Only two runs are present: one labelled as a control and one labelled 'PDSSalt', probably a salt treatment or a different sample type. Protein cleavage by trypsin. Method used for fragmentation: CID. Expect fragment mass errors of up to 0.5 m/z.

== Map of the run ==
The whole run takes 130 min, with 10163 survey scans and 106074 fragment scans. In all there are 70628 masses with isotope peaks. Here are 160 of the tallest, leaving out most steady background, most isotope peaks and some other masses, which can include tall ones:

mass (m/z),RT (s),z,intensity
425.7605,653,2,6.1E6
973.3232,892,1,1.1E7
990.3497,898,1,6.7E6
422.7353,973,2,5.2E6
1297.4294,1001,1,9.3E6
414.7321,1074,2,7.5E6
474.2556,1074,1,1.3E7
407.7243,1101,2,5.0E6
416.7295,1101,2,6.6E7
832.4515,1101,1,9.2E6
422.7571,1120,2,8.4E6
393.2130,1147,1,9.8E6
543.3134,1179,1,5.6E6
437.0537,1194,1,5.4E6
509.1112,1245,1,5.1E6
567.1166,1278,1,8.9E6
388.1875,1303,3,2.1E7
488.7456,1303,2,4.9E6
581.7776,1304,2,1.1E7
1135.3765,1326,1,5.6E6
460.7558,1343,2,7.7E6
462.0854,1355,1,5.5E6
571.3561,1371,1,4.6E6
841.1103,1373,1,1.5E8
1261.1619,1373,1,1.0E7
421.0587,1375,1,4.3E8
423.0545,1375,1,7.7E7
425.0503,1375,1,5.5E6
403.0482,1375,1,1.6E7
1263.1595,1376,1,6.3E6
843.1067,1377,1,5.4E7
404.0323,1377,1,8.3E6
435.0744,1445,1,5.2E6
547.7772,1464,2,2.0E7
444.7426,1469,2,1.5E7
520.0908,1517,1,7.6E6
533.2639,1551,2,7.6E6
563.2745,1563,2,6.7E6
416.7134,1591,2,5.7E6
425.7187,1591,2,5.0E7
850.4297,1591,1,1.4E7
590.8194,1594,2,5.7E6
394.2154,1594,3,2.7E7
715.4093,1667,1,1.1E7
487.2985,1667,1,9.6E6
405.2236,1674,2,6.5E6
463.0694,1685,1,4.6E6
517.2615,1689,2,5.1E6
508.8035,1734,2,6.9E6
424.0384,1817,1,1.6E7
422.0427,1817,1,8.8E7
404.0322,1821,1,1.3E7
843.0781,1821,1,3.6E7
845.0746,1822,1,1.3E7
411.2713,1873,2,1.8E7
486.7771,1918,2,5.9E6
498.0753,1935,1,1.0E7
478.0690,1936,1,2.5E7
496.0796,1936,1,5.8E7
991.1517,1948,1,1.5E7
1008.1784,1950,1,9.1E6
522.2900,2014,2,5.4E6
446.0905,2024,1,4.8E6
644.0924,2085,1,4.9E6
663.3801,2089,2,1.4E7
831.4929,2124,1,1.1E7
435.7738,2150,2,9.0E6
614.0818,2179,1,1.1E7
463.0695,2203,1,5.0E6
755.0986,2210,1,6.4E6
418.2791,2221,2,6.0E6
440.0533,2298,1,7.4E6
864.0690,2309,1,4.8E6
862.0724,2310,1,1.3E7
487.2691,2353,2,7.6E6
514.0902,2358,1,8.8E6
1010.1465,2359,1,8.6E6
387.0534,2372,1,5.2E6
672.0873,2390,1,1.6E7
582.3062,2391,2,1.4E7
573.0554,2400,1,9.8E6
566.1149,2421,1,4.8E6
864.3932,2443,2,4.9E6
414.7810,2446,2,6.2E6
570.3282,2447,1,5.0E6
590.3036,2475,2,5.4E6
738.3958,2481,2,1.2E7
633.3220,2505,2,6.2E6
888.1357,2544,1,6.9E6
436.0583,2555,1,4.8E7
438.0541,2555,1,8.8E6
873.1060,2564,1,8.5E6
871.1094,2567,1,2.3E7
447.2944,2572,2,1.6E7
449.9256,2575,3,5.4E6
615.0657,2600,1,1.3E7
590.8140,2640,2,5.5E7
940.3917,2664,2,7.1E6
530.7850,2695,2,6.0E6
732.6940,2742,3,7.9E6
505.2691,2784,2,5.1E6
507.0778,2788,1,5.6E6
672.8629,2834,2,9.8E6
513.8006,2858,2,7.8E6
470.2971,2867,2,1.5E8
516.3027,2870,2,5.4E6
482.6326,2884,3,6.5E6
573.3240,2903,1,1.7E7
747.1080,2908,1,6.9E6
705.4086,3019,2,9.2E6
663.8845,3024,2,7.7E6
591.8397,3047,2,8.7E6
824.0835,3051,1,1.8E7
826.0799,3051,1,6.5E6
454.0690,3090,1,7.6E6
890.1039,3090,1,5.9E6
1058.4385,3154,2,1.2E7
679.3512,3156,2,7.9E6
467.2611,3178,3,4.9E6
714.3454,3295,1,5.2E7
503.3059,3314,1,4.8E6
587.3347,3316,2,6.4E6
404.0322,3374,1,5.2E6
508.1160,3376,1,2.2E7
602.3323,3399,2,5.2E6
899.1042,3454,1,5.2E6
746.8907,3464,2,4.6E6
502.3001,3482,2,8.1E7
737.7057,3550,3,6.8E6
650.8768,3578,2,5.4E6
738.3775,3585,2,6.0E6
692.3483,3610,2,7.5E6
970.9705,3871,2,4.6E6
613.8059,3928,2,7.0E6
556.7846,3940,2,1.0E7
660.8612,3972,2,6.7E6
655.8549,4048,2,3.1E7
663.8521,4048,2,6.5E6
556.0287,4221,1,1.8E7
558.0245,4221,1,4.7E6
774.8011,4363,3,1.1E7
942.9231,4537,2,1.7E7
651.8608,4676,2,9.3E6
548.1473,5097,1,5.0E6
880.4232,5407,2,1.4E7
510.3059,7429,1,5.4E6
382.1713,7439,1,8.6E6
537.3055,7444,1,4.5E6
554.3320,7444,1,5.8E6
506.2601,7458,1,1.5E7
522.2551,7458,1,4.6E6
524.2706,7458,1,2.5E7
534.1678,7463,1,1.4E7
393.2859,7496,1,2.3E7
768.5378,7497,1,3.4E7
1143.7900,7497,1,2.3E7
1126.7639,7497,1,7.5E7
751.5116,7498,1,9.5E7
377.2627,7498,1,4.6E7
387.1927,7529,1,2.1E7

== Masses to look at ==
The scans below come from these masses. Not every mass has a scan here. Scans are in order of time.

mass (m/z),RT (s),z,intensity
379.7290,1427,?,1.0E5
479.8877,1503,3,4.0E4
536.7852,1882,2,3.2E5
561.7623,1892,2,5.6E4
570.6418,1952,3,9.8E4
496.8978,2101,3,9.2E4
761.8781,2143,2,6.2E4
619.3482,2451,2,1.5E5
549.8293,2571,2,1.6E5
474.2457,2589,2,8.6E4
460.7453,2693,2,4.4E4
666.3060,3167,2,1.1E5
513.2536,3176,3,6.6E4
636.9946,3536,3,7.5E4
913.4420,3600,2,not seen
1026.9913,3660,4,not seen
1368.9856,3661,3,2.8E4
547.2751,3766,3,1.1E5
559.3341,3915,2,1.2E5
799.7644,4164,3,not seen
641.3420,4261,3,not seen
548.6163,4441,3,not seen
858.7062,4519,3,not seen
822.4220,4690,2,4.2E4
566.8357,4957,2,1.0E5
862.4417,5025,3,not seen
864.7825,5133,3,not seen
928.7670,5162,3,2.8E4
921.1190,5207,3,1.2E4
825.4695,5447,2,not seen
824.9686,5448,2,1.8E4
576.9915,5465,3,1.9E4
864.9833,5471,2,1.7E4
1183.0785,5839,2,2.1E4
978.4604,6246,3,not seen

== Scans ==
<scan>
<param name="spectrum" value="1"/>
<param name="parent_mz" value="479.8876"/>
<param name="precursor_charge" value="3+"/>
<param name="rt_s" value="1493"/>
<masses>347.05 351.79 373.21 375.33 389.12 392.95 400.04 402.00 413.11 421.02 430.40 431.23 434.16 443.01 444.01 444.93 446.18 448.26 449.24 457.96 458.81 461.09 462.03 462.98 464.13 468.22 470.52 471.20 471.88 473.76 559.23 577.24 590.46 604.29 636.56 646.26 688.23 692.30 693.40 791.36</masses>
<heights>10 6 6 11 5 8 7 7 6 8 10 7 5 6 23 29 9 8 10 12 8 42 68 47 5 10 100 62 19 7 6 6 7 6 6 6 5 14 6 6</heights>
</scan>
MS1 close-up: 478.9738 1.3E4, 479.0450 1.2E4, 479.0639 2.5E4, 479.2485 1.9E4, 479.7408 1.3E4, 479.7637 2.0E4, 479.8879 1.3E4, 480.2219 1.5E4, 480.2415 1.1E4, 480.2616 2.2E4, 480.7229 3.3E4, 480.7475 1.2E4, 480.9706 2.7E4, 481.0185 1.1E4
Match: KEDGEEGGGGFIDK (almost certain, 99%)
Peak assignments:
| m/z | ion |
|---|---|
| 375.33 | y(3) |
| 430.40 | b(9)++ |
| 347.05 | y(7)++ |
| 559.23 | b(5) |
| 688.23 | b(6) |

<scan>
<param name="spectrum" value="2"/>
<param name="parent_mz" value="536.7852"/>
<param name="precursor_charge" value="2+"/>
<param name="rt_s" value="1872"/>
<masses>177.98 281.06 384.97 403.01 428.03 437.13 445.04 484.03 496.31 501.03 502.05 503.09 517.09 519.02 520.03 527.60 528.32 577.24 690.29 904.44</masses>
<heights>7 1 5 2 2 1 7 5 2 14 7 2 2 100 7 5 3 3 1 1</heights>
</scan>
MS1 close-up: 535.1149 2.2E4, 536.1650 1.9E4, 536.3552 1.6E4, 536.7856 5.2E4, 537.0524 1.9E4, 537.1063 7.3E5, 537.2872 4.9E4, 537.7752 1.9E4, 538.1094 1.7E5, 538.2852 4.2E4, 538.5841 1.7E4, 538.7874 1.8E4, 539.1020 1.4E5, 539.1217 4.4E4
Match: PATLIGTEDR (highly likely, 90%)
Peak assignments:
| m/z | ion |
|---|---|
| 577.24 | y(5) |
| 496.31 | b(5) |

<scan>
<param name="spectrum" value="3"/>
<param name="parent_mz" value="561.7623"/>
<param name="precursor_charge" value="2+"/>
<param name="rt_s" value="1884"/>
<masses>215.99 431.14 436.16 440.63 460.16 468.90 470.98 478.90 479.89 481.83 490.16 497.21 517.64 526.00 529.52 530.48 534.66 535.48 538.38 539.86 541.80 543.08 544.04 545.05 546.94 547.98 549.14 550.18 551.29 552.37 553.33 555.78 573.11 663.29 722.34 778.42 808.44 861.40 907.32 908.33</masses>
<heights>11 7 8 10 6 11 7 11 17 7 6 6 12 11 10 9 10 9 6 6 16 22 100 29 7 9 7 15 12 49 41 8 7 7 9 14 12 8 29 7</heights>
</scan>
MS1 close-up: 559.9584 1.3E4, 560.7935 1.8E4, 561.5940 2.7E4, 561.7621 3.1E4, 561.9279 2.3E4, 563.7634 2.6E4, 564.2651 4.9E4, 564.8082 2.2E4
Match: SQEDINFNR (almost certain, 98%)
Peak assignments:
| m/z | ion |
|---|---|
| 552.37 | precursor-H2O++ |
| 907.32 | y(7) |
| 550.18 | y(4) |
| 778.42 | y(6) |
| 215.99 | b(2) |
| 436.16 | y(3) |
| 663.29 | y(5) |
| 573.11 | b(5) |
| 908.33 | y(7) 13C |
| 460.16 | b(4) |

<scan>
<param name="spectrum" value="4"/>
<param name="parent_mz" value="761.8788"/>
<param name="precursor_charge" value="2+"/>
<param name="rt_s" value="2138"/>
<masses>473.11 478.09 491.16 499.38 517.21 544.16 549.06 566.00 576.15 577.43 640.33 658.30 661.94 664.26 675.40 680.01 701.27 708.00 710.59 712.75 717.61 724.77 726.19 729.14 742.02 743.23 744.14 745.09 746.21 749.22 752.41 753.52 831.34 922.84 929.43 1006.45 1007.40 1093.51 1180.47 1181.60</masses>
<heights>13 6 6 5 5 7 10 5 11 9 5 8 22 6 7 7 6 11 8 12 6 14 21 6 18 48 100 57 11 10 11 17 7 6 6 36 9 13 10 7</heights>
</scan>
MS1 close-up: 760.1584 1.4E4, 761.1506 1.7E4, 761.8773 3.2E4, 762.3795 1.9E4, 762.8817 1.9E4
Match: TVAASSPYAVAQDSR (almost certain, 99%)
Peak assignments:
| m/z | ion |
|---|---|
| 1006.45 | y(9) |
| 661.94 | y(13)++ |
| 1093.51 | y(10) |
| 576.15 | y(5) |
| 1180.47 | y(11) |
| 1007.40 | y(9) 13C |
| 658.30 | y(6)-NH3 |
| 831.34 | b(9)-NH3 |
| 1181.60 | y(11) 13C |
| 675.40 | y(6) |
| 929.43 | b(10)-H2O |
| 517.21 | b(6) |

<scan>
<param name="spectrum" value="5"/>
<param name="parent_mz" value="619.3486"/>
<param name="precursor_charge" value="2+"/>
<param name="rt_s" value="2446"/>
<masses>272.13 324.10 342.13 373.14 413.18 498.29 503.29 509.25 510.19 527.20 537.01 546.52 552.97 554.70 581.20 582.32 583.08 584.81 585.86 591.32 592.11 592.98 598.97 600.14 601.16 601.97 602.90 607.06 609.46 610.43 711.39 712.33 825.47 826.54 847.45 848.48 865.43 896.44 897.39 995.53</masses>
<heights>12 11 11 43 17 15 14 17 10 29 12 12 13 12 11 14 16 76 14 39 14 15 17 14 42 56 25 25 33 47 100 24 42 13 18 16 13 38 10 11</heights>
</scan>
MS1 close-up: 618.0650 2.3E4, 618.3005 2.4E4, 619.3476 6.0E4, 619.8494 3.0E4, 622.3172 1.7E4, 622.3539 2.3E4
Match: ELVANPQLTPR (almost certain, 99%)
Peak assignments:
| m/z | ion |
|---|---|
| 711.39 | y(6) |
| 610.43 | precursor-H2O++ |
| 373.14 | y(3) |
| 825.47 | y(7) |
| 896.44 | y(8) |
| 527.20 | b(5) |
| 712.33 | y(6) 13C |
| 847.45 | b(8)-H2O |
| 413.18 | b(4) |
| 509.25 | b(5)-H2O |
| 498.29 | y(9)++ |
| 865.43 | b(8) |
| 826.54 | y(7) 13C |
| 272.13 | y(2) |
| 554.70 | y(10)++ |
| 324.10 | b(3)-H2O |
| 995.53 | y(9) |
| 342.13 | b(3) |
| 897.39 | y(8) 13C |

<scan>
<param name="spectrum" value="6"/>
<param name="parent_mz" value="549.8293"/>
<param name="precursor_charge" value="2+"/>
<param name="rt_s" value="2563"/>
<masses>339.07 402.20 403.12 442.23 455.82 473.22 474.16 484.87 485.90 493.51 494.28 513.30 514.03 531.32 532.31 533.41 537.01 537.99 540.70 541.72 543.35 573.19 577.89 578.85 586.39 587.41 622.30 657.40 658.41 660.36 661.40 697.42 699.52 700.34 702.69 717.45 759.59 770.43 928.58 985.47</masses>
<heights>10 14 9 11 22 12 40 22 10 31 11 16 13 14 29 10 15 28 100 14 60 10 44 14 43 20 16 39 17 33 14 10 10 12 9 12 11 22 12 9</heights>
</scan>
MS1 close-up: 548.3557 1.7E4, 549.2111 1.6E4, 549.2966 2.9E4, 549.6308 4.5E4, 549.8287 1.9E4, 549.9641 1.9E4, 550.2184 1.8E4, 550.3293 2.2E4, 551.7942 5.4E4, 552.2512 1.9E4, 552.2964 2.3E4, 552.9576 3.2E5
Match: IGSALALATGPK (almost certain, 99%)
Peak assignments:
| m/z | ion |
|---|---|
| 540.70 | precursor-H2O++ |
| 586.39 | y(6) |
| 657.40 | y(7) |
| 493.51 | y(11)++ |
| 770.43 | y(8) |
| 587.41 | y(6) 13C |
| 658.41 | y(7) 13C |
| 513.30 | b(6) |
| 402.20 | y(4) |
| 928.58 | y(10) |
| 473.22 | y(5) |
| 442.23 | b(5) |
| 697.42 | b(8) |
| 985.47 | y(11) |

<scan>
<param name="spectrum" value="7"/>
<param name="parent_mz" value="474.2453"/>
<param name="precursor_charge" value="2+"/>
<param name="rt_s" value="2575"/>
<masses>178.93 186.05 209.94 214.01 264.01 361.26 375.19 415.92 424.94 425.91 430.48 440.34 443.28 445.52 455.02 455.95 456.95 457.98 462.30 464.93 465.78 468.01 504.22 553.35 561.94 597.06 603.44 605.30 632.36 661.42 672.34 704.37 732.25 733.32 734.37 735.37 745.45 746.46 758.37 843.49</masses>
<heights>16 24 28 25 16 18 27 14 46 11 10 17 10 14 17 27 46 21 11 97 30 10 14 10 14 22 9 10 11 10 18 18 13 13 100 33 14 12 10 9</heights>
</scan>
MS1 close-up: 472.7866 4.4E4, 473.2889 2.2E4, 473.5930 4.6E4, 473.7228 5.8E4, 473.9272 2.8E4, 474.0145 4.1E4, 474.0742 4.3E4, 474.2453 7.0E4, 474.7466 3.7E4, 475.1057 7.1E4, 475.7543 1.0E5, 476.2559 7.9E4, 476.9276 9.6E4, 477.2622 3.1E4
Match: NVEDFVPK (highly likely, 90%)
Peak assignments:
| m/z | ion |
|---|---|
| 734.37 | y(6) |
| 464.93 | precursor-H2O++ |
| 735.37 | y(6) 13C |
| 214.01 | b(2) |
| 186.05 | a(2) |
| 704.37 | b(6) |
| 605.30 | y(5) or b(5) |

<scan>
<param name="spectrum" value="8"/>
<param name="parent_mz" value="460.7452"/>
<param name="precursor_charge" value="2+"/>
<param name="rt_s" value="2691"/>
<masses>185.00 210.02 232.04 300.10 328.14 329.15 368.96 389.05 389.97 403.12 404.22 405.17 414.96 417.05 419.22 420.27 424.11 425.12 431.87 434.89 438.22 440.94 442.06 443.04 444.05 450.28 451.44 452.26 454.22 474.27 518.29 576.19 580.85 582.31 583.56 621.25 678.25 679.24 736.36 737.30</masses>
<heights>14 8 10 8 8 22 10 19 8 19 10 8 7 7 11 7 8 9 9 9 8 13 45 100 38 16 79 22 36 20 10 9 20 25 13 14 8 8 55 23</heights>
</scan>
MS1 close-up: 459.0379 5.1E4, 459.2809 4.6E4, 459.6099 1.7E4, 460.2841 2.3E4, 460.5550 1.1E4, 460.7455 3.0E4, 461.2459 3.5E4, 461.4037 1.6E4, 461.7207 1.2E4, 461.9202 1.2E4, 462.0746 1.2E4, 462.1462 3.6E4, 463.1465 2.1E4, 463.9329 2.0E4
Match: LADFALDR (highly likely, 95%)
Peak assignments:
| m/z | ion |
|---|---|
| 451.44 | precursor-H2O++ |
| 736.36 | y(6) |
| 737.30 | y(6) 13C |
| 474.27 | y(4) |
| 403.12 | y(3) |
| 621.25 | y(5) |
| 185.00 | b(2) |
| 518.29 | b(5) |
| 368.96 | y(6)++ |
| 300.10 | b(3) |

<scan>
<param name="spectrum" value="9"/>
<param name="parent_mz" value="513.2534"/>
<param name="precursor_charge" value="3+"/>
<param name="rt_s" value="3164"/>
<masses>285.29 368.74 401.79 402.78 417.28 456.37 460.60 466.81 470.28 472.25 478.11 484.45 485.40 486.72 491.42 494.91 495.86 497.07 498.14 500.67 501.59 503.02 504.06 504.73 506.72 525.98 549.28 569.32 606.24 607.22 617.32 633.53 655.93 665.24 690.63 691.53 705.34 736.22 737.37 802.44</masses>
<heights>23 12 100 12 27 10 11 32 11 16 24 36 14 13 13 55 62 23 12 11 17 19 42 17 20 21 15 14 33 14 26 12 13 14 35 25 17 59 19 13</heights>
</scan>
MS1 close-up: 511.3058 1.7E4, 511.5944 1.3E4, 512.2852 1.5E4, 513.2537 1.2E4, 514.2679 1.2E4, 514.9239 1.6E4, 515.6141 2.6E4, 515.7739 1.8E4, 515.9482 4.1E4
Match: RFDMDAPVGPFGTK (almost certain, 99%)
Peak assignments:
| m/z | ion |
|---|---|
| 401.79 | y(8)++ |
| 736.22 | b(6) |
| 494.91 | y(10)++ |
| 606.24 | y(6) |
| 466.81 | b(8)++ |
| 417.28 | b(7)++ |
| 617.32 | b(11)++ |
| 737.37 | b(6) 13C |
| 705.34 | y(7) |
| 549.28 | y(5) |
| 607.22 | y(6) 13C |
| 665.24 | b(5) |
| 802.44 | y(8) |
| 368.74 | b(6)++ |

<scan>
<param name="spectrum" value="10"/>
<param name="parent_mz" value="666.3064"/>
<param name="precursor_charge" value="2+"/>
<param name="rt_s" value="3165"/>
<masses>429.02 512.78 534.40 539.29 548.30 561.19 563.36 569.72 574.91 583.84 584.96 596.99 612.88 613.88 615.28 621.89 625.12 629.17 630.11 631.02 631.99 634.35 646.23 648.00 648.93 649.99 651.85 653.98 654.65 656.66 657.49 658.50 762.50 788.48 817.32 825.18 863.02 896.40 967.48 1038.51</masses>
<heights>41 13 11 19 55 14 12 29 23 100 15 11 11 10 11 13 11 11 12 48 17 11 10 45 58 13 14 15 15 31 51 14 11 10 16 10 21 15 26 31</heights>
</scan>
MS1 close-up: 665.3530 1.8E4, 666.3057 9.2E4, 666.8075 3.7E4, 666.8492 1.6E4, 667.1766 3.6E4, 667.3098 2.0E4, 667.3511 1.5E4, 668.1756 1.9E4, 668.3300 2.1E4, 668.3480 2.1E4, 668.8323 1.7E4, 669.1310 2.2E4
Match: EHLGEMGAAAAGAF (about even, 60%); or another sequence or form (about even, 40%)
Peak assignments:
| m/z | ion |
|---|---|
| 583.84 | b(13)++ |
| 548.30 | b(5)-H2O or b(12)++ |
| 657.49 | precursor-H2O++ |
| 1038.51 | b(11) |
| 967.48 | b(10) |
| 896.40 | b(9) |

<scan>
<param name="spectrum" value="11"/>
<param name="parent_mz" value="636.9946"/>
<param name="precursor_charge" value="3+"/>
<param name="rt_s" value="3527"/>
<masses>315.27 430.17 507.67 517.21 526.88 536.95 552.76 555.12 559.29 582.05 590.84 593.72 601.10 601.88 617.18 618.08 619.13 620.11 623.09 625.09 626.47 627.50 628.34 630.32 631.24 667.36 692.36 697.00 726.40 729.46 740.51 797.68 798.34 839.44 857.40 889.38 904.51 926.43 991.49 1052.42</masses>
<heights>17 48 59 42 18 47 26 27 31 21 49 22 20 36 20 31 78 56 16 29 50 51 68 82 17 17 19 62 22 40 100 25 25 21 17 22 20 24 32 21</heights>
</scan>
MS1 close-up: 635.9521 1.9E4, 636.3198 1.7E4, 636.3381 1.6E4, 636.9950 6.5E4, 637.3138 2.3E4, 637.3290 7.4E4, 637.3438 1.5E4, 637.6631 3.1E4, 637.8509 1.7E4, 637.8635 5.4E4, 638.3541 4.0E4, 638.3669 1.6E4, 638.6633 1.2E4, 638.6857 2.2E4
Match: KFQDLGEAYQVLSDPAK (highly likely, 90%)
Peak assignments:
| m/z | ion |
|---|---|
| 740.51 | b(13)++ |
| 630.32 | y(6) |
| 697.00 | b(12)++ |
| 590.84 | b(10)++ |
| 430.17 | y(4) |
| 517.21 | y(5) |
| 729.46 | y(7) |
| 798.34 | b(14)++ |
| 889.38 | b(8) |
| 1052.42 | b(9) |
| 839.44 | y(8)-H2O |
| 526.88 | b(9)++ |
| 631.24 | y(6) 13C |
| 857.40 | y(8) |
| 315.27 | y(3) |

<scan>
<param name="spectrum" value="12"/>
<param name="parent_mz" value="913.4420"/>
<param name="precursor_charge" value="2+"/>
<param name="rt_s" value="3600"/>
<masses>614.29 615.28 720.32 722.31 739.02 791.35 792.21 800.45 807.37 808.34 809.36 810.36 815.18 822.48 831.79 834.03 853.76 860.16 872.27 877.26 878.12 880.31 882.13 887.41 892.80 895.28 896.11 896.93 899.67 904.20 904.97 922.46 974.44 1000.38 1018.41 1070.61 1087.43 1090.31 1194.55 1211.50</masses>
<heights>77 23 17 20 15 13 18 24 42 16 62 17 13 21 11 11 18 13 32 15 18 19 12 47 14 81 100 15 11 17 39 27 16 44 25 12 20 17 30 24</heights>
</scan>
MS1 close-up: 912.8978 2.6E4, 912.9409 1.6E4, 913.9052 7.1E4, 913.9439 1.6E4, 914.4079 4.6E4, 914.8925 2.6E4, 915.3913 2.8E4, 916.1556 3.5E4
Match: VLTSGYDDSSWPLQTR selected as M+1 (highly likely, 85%); or another sequence or form (less likely, 15%)
Peak assignments:
| m/z | ion |
|---|---|
| 614.29 | y(5) |
| 887.41 | y(7) |
| 1211.50 | b(11) |
| 800.45 | y(6) |
| 615.28 | y(5) 13C |
| 904.20 | precursor-H2O++ |
| 974.44 | y(8) |

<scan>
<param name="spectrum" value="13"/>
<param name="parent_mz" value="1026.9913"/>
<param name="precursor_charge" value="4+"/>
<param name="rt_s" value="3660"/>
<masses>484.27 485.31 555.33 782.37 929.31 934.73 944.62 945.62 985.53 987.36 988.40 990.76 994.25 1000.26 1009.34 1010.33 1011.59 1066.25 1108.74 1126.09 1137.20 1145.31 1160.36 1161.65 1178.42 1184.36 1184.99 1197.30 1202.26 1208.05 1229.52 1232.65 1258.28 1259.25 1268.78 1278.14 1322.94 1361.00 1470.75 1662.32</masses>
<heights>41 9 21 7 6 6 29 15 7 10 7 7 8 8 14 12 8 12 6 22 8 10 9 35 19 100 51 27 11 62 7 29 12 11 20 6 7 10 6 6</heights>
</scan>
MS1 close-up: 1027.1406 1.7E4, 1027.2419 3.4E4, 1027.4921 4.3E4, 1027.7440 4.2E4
Match: [+42.0106]-ADKEPVVERPVAEEEGEDSAAAAAAGEEEDTGAQVAPIVR (highly likely, 90%)
Peak assignments:
| m/z | ion |
|---|---|
| 1184.36 | b(35)+++ |
| 1208.05 | b(36)+++ |
| 484.27 | y(4) |
| 1161.65 | b(22)++ |
| 1232.65 | b(24)++ |
| 1197.30 | b(23)++ |
| 1126.09 | b(21)++ |
| 555.33 | y(5) |
| 1361.00 | b(27)++ |
| 485.31 | y(4) 13C |
| 1011.59 | y(10) |
| 782.37 | y(7) |
| 1662.32 | b(33)++ |
| 1278.14 | b(38)+++ |

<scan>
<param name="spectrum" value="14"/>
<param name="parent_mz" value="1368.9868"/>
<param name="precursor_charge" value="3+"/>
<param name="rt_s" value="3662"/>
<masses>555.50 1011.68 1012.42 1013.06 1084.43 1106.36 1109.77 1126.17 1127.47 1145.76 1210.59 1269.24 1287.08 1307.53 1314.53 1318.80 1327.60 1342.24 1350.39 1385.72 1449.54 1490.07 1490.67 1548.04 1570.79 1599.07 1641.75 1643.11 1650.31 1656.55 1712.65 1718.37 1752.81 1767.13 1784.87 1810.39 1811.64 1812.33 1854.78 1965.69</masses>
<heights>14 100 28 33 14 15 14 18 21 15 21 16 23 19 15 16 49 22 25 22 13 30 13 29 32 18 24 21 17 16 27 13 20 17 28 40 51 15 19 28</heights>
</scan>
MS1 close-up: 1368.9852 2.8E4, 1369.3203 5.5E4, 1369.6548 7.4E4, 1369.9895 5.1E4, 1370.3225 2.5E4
Match: [+42.0106]-ADKEPVVERPVAEEEGEDSAAAAAAGEEEDTGAQVAPIVR (highly likely, 90%)
Peak assignments:
| m/z | ion |
|---|---|
| 1011.68 | y(10) or b(18)++ |
| 1811.64 | b(36)++ |
| 1810.39 | y(36)++ |
| 1570.79 | y(15) |
| 1490.07 | b(29)++ |
| 1548.04 | b(30)++ |
| 1965.69 | b(39)++ |
| 1712.65 | y(17) or y(34)++ |
| 1641.75 | y(16) |
| 1752.81 | y(35)-H2O++ |
| 1854.78 | y(19) |
| 1126.17 | b(21)++ |
| 555.50 | y(5) |

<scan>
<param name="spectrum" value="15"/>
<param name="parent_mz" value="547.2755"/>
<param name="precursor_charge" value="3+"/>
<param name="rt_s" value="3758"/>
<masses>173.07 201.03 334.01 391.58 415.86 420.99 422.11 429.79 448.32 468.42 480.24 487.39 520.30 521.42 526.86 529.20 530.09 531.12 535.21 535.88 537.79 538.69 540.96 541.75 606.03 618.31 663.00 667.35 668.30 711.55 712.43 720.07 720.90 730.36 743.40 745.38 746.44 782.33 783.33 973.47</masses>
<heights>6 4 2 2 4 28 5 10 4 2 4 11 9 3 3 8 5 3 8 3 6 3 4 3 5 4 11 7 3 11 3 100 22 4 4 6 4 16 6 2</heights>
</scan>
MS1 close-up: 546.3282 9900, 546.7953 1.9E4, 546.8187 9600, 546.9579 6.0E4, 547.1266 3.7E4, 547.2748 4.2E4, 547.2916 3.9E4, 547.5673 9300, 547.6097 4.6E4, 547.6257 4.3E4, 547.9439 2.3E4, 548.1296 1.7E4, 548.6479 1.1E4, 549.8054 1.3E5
Match: KPPGFAFIDFDETR (almost certain, 99%)
Peak assignments:
| m/z | ion |
|---|---|
| 420.99 | b(8)-H2O++ |
| 782.33 | y(6) |
| 487.39 | b(9)++ |
| 429.79 | b(8)++ |
| 520.30 | y(4) |
| 667.35 | y(5) |
| 783.33 | y(6) 13C |
| 745.38 | b(7) |
| 448.32 | y(7)++ |
| 618.31 | b(11)++ |
| 521.42 | y(4) 13C |
| 668.30 | y(5) 13C |
| 973.47 | b(9) |

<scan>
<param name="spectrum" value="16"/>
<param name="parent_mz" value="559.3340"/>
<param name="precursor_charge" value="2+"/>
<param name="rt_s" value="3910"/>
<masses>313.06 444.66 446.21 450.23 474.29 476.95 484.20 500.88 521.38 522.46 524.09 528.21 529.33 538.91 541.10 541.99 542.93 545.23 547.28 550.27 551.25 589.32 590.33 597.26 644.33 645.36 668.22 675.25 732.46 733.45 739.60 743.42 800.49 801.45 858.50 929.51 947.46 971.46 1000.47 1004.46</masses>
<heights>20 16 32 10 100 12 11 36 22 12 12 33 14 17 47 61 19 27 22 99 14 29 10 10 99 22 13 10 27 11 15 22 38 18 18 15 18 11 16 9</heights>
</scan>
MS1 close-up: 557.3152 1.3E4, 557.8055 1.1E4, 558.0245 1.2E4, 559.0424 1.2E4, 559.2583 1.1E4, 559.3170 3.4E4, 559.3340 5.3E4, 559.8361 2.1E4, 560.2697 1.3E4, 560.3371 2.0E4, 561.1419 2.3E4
Match: LGFGVVDAVIK (almost certain, 99%)
Peak assignments:
| m/z | ion |
|---|---|
| 474.29 | b(5) or y(9)++ |
| 550.27 | precursor-H2O++ |
| 644.33 | y(6) |
| 800.49 | y(8) |
| 545.23 | y(5) |
| 645.36 | y(6) 13C |
| 743.42 | y(7) |
| 858.50 | b(9) |
| 947.46 | y(9) |
| 801.45 | y(8) 13C |
| 929.51 | y(9)-H2O |
| 971.46 | b(10) |
| 1004.46 | y(10) |

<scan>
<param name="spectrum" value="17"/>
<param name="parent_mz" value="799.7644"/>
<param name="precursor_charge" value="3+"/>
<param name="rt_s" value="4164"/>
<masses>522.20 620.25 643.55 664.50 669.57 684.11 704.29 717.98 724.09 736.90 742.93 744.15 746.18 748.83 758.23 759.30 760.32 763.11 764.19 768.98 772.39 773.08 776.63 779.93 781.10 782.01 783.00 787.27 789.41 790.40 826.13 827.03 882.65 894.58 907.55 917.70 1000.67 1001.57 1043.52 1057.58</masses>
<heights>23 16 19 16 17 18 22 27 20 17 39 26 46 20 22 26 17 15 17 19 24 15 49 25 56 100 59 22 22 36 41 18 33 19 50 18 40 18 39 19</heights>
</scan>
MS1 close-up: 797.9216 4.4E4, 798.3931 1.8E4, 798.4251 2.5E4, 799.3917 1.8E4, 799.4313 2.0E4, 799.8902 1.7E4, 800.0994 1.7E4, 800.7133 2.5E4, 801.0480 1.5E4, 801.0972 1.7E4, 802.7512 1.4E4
Match: AVILWTLDPAERDAVLANETAK selected as M+1 (highly likely, 90%)
Peak assignments:
| m/z | ion |
|---|---|
| 907.55 | y(17)++ |
| 776.63 | b(14)++ |
| 746.18 | y(7) |
| 826.13 | b(15)++ |
| 1000.67 | y(18)++ |
| 742.93 | y(14)++ or y(20)+++ |
| 882.65 | b(16)++ |
| 894.58 | b(8)-H2O |

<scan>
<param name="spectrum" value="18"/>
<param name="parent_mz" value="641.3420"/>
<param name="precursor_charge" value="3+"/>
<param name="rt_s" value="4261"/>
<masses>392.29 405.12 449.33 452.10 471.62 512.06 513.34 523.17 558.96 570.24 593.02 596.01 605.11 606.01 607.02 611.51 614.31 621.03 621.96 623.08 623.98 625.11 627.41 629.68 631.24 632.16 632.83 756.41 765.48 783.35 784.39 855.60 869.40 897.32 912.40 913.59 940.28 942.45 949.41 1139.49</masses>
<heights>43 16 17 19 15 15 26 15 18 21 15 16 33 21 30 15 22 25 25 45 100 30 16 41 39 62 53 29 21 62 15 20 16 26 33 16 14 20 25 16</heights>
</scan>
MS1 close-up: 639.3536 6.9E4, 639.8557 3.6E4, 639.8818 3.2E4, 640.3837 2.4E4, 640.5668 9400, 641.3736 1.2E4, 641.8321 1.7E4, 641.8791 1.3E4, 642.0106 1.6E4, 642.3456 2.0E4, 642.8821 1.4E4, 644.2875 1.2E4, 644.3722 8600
Match: ETKTKPVIIETM[+15.9949]TESAK (about even, 50%); or another sequence or form (about even, 50%)
Peak assignments:
| m/z | ion |
|---|---|
| 783.35 | y(7) |
| 392.29 | y(7)++ |
| 912.40 | y(8) |
| 513.34 | y(9)++ |
| 897.32 | y(16)++ or b(8) |
| 621.03 | b(11)++ |
| 449.33 | b(8)++ |
| 913.59 | y(8) 13C |
| 1139.49 | b(10) |

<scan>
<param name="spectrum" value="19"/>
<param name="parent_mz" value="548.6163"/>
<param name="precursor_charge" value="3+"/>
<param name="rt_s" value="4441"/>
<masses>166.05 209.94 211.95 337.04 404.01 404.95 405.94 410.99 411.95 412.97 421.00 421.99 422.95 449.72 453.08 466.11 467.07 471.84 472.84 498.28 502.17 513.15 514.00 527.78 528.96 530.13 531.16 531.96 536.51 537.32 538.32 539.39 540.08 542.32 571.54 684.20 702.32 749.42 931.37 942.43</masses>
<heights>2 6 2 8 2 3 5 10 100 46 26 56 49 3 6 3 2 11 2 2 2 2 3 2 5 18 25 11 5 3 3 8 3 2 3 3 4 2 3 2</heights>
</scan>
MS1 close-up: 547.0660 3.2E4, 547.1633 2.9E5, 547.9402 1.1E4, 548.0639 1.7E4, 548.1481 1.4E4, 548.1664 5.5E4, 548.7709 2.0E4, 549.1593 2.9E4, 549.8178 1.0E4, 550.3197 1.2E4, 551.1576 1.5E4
Match: DGSLESLPVDELIEK (about even, 60%); or another sequence or form (about even, 40%)
Peak assignments:
| m/z | ion |
|---|---|
| 471.84 | y(8)++ |
| 702.32 | b(7) |
| 449.72 | b(9)++ |
| 942.43 | y(8) |
| 498.28 | b(10)-H2O++ |
| 749.42 | b(14)++ |
| 502.17 | b(5) |

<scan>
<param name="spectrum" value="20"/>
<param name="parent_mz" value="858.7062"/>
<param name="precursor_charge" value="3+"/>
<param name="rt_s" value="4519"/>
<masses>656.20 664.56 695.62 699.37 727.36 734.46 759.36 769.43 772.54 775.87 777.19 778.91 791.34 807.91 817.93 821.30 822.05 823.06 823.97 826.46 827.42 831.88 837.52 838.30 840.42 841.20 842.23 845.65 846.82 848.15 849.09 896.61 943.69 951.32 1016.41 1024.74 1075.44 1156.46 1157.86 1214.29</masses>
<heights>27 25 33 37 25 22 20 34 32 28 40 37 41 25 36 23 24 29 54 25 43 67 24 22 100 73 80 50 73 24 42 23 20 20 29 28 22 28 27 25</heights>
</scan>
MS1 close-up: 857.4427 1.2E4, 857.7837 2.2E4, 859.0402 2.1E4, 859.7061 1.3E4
Match: QC[+57.0215]SELFEGLETLTDC[+57.0215]GGGDGTTAR (about even, 60%); or another sequence or form (about even, 40%)
Peak assignments:
| m/z | ion |
|---|---|
| 791.34 | y(9) |
| 695.62 | b(12)-H2O++ |
| 734.46 | y(8) |
| 951.32 | y(10) or b(8) |

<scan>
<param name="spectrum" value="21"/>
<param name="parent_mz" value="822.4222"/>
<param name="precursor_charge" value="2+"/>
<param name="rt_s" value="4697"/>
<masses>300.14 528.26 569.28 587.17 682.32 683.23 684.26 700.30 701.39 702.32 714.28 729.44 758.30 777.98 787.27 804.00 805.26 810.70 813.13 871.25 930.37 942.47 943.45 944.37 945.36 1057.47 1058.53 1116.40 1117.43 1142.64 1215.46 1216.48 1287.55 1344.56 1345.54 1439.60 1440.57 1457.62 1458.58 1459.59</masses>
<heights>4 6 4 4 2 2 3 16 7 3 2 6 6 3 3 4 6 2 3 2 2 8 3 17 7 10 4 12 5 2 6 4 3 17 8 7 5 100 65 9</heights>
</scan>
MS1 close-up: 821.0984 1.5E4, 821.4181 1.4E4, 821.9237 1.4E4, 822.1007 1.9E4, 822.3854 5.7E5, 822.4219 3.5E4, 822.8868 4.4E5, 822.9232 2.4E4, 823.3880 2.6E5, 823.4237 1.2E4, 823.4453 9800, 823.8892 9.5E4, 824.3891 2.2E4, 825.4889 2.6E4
Match: DGSLESLPVDELIEK (about even, 60%); or another sequence or form (about even, 40%)
Peak assignments:
| m/z | ion |
|---|---|
| 942.47 | y(8) |
| 729.44 | y(6)-NH3 |
| 528.26 | y(9)++ |
| 943.45 | y(8) 13C |
| 684.26 | b(7)-H2O |

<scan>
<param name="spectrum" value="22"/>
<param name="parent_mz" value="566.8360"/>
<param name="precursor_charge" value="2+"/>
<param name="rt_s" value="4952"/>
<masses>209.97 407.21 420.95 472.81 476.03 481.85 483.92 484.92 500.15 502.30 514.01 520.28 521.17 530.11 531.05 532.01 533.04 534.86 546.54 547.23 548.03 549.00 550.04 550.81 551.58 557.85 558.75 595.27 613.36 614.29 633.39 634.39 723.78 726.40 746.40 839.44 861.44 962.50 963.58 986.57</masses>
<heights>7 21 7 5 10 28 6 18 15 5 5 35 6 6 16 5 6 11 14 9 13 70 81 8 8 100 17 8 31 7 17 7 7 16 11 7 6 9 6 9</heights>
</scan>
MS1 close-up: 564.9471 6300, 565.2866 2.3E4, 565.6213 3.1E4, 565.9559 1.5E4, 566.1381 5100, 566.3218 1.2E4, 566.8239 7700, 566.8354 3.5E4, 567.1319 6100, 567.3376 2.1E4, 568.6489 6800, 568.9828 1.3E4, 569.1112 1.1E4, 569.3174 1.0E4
Match: GLTDLLLIM[+15.9949]K (almost certain, 99%)
Peak assignments:
| m/z | ion |
|---|---|
| 557.85 | precursor-H2O++ |
| 520.28 | y(4) |
| 613.36 | b(6) |
| 481.85 | y(8)++ |
| 407.21 | y(3) |
| 633.39 | y(5) |
| 726.40 | b(7) |
| 500.15 | b(5) |
| 746.40 | y(6) |
| 962.50 | y(8) |
| 986.57 | b(9) |
| 595.27 | b(6)-H2O |
| 839.44 | b(8) |
| 614.29 | b(6) 13C |
| 634.39 | y(5) 13C |
| 521.17 | y(4) 13C |
| 963.58 | y(8) 13C |
| 861.44 | y(7) |
| 472.81 | y(8)-H2O++ |
| 502.30 | y(4)-H2O |

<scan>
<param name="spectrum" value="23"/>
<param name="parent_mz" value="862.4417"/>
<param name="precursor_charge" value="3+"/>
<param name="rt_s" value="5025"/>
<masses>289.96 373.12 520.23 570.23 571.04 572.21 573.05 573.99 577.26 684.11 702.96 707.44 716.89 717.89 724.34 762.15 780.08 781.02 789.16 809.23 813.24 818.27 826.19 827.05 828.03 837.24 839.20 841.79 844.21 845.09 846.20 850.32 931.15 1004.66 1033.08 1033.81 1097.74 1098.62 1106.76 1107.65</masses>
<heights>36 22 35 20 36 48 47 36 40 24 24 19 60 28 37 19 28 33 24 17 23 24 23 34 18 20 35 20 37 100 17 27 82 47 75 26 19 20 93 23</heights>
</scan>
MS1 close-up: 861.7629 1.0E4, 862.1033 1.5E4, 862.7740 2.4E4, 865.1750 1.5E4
Match: EDHPVITASQLAEADGILFGFPTR selected as M+1 (highly likely, 90%)
Peak assignments:
| m/z | ion |
|---|---|
| 1106.76 | b(21)++ |
| 931.15 | b(18)++ |
| 1033.08 | b(20)++ |
| 1004.66 | b(19)++ |
| 577.26 | y(5) |
| 724.34 | y(6) |
| 289.96 | b(5)++ |
| 520.23 | y(4) |
| 789.16 | b(15)++ |
| 818.27 | y(15)++ or b(16)++ |
| 373.12 | y(3) |
| 837.24 | y(7) |
| 707.44 | y(6)-NH3 |
| 1097.74 | b(21)-H2O++ |

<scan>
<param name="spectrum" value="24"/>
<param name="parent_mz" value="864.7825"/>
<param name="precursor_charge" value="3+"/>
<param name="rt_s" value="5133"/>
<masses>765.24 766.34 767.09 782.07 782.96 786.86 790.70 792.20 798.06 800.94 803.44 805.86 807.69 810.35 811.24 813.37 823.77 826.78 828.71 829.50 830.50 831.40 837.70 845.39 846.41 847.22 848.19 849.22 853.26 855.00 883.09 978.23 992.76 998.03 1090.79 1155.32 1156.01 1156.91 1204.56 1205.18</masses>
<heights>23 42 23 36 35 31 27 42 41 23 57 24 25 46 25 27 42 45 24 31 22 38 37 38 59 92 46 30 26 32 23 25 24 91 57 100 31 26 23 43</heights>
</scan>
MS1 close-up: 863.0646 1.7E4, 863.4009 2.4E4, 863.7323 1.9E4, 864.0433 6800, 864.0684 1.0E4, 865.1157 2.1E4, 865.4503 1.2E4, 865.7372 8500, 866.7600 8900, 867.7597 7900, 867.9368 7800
Match: ALVENADDFSDRPVAPFLVFLEK (highly likely, 90%)
Peak assignments:
| m/z | ion |
|---|---|
| 1155.32 | y(20)++ |
| 998.03 | y(17)++ |
| 1090.79 | y(19)++ |
| 766.34 | y(13)++ |
| 992.76 | y(8) |
| 1204.56 | y(21)++ |
| 883.09 | y(15)++ |

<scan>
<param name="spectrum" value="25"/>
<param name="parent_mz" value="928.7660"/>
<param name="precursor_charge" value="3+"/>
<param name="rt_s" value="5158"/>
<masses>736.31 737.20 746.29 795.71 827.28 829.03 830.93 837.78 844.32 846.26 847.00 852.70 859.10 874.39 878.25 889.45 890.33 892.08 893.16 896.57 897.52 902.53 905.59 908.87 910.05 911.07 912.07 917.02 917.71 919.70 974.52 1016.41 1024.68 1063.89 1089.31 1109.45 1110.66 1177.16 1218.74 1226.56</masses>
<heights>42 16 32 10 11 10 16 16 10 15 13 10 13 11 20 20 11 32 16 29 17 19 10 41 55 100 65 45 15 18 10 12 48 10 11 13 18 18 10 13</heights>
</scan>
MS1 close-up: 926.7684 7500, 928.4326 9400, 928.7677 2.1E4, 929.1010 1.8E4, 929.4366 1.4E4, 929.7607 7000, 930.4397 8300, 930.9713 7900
Match: AFC[+57.0215]DLEPIYSYEGTYDINSLVTGR selected as M+1 (more likely than not, 80%); or another sequence or form (less likely, 20%)
Peak assignments:
| m/z | ion |
|---|---|
| 1024.68 | y(18)++ |
| 736.31 | b(6) |
| 746.29 | y(7) |
| 919.70 | y(16)++ |
| 737.20 | b(6) 13C |
| 837.78 | y(15)++ |
| 1109.45 | b(9) |
| 1089.31 | y(19)++ |
| 905.59 | b(15)++ |
| 974.52 | y(9) |

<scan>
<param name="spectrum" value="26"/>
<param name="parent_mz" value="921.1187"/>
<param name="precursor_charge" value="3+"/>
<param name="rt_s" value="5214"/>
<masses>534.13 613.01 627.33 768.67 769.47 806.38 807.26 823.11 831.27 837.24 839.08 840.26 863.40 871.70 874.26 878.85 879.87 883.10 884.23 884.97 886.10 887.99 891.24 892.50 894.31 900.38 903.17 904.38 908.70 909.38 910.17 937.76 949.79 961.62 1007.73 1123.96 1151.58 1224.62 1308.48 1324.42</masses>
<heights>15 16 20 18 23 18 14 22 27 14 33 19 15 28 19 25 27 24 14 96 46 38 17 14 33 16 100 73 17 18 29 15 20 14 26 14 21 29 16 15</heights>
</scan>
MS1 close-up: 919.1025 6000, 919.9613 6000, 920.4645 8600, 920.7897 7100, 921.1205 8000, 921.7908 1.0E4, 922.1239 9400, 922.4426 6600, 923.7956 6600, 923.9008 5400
Match: FTLSSTMGPGFPVTIPSLSAAADDYSK selected as M+1 (about even, 60%); or another sequence or form (about even, 40%)
Peak assignments:
| m/z | ion |
|---|---|
| 1224.62 | y(12) |
| 769.47 | y(7) or y(15)++ |
| 627.33 | y(5) |
| 908.70 | b(18)-H2O++ |
| 613.01 | y(12)++ |

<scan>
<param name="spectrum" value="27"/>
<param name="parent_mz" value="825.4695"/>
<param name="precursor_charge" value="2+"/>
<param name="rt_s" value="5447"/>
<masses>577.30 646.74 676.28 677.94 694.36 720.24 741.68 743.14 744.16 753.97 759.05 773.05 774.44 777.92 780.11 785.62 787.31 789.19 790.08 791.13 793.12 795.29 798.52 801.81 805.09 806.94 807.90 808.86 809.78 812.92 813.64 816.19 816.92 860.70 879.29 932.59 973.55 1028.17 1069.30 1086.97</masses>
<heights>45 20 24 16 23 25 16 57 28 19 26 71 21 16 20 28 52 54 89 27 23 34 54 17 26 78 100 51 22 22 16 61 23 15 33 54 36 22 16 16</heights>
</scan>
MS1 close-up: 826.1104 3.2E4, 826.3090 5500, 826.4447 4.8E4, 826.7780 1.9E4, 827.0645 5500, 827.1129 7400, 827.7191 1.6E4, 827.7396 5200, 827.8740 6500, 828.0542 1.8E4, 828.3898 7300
Match: unidentified

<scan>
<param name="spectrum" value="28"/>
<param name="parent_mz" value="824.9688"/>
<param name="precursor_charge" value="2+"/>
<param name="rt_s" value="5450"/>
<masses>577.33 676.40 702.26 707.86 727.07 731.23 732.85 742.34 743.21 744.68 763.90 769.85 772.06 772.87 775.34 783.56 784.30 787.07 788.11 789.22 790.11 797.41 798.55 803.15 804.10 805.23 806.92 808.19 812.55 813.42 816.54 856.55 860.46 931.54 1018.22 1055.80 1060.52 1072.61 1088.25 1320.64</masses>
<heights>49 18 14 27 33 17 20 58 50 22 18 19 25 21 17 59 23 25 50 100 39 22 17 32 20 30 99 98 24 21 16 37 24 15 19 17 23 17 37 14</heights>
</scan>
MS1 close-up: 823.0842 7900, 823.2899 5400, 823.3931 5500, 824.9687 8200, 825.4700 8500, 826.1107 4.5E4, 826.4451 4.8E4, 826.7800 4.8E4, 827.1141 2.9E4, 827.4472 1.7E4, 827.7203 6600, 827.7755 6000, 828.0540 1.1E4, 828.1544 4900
Match: QLSFLEAALVPFVSK (almost certain, 99%)
Peak assignments:
| m/z | ion |
|---|---|
| 789.22 | b(7) or y(7) |
| 577.33 | y(5) |
| 860.46 | y(8) or b(8) |
| 1060.52 | y(10) |
| 676.40 | y(6) |
| 1072.61 | b(10) |
| 931.54 | y(9) |
| 1320.64 | y(12) |

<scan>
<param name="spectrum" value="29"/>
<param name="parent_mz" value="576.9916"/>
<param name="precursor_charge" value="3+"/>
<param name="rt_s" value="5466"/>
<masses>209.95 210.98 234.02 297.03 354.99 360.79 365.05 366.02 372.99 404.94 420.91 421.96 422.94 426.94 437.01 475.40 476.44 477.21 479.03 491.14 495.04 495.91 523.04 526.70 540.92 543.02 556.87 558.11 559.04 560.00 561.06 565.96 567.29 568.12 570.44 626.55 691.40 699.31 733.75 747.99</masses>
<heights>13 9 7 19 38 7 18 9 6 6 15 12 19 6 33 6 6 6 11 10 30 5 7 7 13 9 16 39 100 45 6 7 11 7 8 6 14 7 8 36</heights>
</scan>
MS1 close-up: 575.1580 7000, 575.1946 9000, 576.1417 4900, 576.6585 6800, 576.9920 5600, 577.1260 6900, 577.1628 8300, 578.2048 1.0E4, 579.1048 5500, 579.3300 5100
Match: WAGTPLLLEASELLSK selected as M+1 (less likely, 35%); or another sequence or form (more likely than not, 65%)
Peak assignments:
| m/z | ion |
|---|---|
| 747.99 | b(14)++ |
| 297.03 | b(3)-H2O |
| 691.40 | b(13)++ |
| 491.14 | b(9)++ |
| 543.02 | y(10)-H2O++ |
| 570.44 | b(11)++ |
| 234.02 | y(2) |
| 526.70 | b(10)++ |
| 426.94 | b(8)++ |

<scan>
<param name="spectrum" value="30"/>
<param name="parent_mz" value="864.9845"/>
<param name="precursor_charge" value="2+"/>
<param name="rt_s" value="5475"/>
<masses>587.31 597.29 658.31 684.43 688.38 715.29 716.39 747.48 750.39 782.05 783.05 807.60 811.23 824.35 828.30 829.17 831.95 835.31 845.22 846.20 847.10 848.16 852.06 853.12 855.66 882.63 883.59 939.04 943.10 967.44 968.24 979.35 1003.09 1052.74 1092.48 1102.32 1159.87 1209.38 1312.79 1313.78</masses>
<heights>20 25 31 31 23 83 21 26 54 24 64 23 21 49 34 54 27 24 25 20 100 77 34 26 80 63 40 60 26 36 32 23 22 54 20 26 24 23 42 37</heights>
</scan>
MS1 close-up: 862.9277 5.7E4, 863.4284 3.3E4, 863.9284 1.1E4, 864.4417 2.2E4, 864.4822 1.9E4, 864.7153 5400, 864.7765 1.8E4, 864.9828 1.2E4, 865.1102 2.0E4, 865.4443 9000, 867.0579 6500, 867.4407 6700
Match: WAGTPLLLEASELLSK selected as M+1 (about even, 45%); or another sequence or form (about even, 55%)
Peak assignments:
| m/z | ion |
|---|---|
| 855.66 | precursor-H2O++ |
| 1052.74 | b(10) |
| 1312.79 | y(12) |
| 1313.78 | y(12) 13C |
| 747.48 | y(7) |

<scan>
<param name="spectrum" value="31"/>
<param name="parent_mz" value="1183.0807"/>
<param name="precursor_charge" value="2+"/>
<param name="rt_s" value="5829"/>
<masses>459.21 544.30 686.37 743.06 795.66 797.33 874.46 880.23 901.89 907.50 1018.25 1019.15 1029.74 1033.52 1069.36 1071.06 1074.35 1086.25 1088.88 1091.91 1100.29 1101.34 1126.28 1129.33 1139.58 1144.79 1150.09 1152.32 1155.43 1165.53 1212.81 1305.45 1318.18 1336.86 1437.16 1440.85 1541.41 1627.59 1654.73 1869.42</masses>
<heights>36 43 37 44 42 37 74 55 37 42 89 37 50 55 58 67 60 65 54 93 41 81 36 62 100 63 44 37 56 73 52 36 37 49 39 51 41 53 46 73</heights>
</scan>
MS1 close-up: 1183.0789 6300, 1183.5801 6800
Match: no reliable match

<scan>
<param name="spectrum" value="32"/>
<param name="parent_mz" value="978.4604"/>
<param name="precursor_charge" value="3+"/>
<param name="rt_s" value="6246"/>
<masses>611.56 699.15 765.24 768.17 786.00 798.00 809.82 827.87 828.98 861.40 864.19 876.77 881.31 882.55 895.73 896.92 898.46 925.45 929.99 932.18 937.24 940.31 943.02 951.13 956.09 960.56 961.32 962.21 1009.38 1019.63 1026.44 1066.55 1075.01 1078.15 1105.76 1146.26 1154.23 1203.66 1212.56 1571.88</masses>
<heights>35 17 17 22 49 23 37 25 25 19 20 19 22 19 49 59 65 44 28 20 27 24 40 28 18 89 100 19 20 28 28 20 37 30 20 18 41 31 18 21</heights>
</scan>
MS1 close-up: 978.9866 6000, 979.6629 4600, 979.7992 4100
Match: IEDAVDAAIQWLDANQLGEVDEFEDK (highly likely, 90%)
Peak assignments:
| m/z | ion |
|---|---|
| 898.46 | b(9) |
| 1075.01 | y(18)++ |
| 1203.66 | y(21)++ |
| 1026.44 | b(10) |
| 881.31 | y(7) |
| 1009.38 | b(10)-NH3 or y(17)-H2O++ |
| 861.40 | y(15)++ |
| 1212.56 | b(11) |
| 1146.26 | y(20)++ |
| 765.24 | y(6)-NH3 |

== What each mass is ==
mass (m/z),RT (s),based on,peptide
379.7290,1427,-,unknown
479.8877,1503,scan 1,KEDGEEGGGGFIDK
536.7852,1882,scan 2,PATLIGTEDR
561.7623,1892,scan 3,SQEDINFNR
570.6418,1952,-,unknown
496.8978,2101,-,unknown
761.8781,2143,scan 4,TVAASSPYAVAQDSR
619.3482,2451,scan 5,ELVANPQLTPR
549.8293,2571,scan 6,IGSALALATGPK
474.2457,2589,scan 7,NVEDFVPK
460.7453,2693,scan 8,LADFALDR
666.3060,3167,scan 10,EHLGEMGAAAAGAF (uncertain)
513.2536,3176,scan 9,RFDMDAPVGPFGTK
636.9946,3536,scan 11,KFQDLGEAYQVLSDPAK
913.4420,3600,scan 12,VLTSGYDDSSWPLQTR selected as M+1
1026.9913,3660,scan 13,[+42.0106]-ADKEPVVERPVAEEEGEDSAAAAAAGEEEDTGAQVAPIVR
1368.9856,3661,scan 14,[+42.0106]-ADKEPVVERPVAEEEGEDSAAAAAAGEEEDTGAQVAPIVR
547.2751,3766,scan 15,KPPGFAFIDFDETR
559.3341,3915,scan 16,LGFGVVDAVIK
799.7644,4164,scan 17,AVILWTLDPAERDAVLANETAK selected as M+1
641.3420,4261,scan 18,ETKTKPVIIETM[+15.9949]TESAK (uncertain)
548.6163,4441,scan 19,DGSLESLPVDELIEK (uncertain)
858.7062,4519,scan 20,QC[+57.0215]SELFEGLETLTDC[+57.0215]GGGDGTTAR (uncertain)
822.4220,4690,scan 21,DGSLESLPVDELIEK (uncertain)
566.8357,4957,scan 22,GLTDLLLIM[+15.9949]K
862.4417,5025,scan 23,EDHPVITASQLAEADGILFGFPTR selected as M+1
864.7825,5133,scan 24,ALVENADDFSDRPVAPFLVFLEK
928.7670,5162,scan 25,AFC[+57.0215]DLEPIYSYEGTYDINSLVTGR selected as M+1 (uncertain)
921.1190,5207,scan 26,FTLSSTMGPGFPVTIPSLSAAADDYSK selected as M+1 (uncertain)
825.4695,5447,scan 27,unknown
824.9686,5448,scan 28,QLSFLEAALVPFVSK
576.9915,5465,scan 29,WAGTPLLLEASELLSK selected as M+1 (only a guess)
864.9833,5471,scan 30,WAGTPLLLEASELLSK selected as M+1 (only a guess)
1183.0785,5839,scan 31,unknown
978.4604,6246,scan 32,IEDAVDAAIQWLDANQLGEVDEFEDK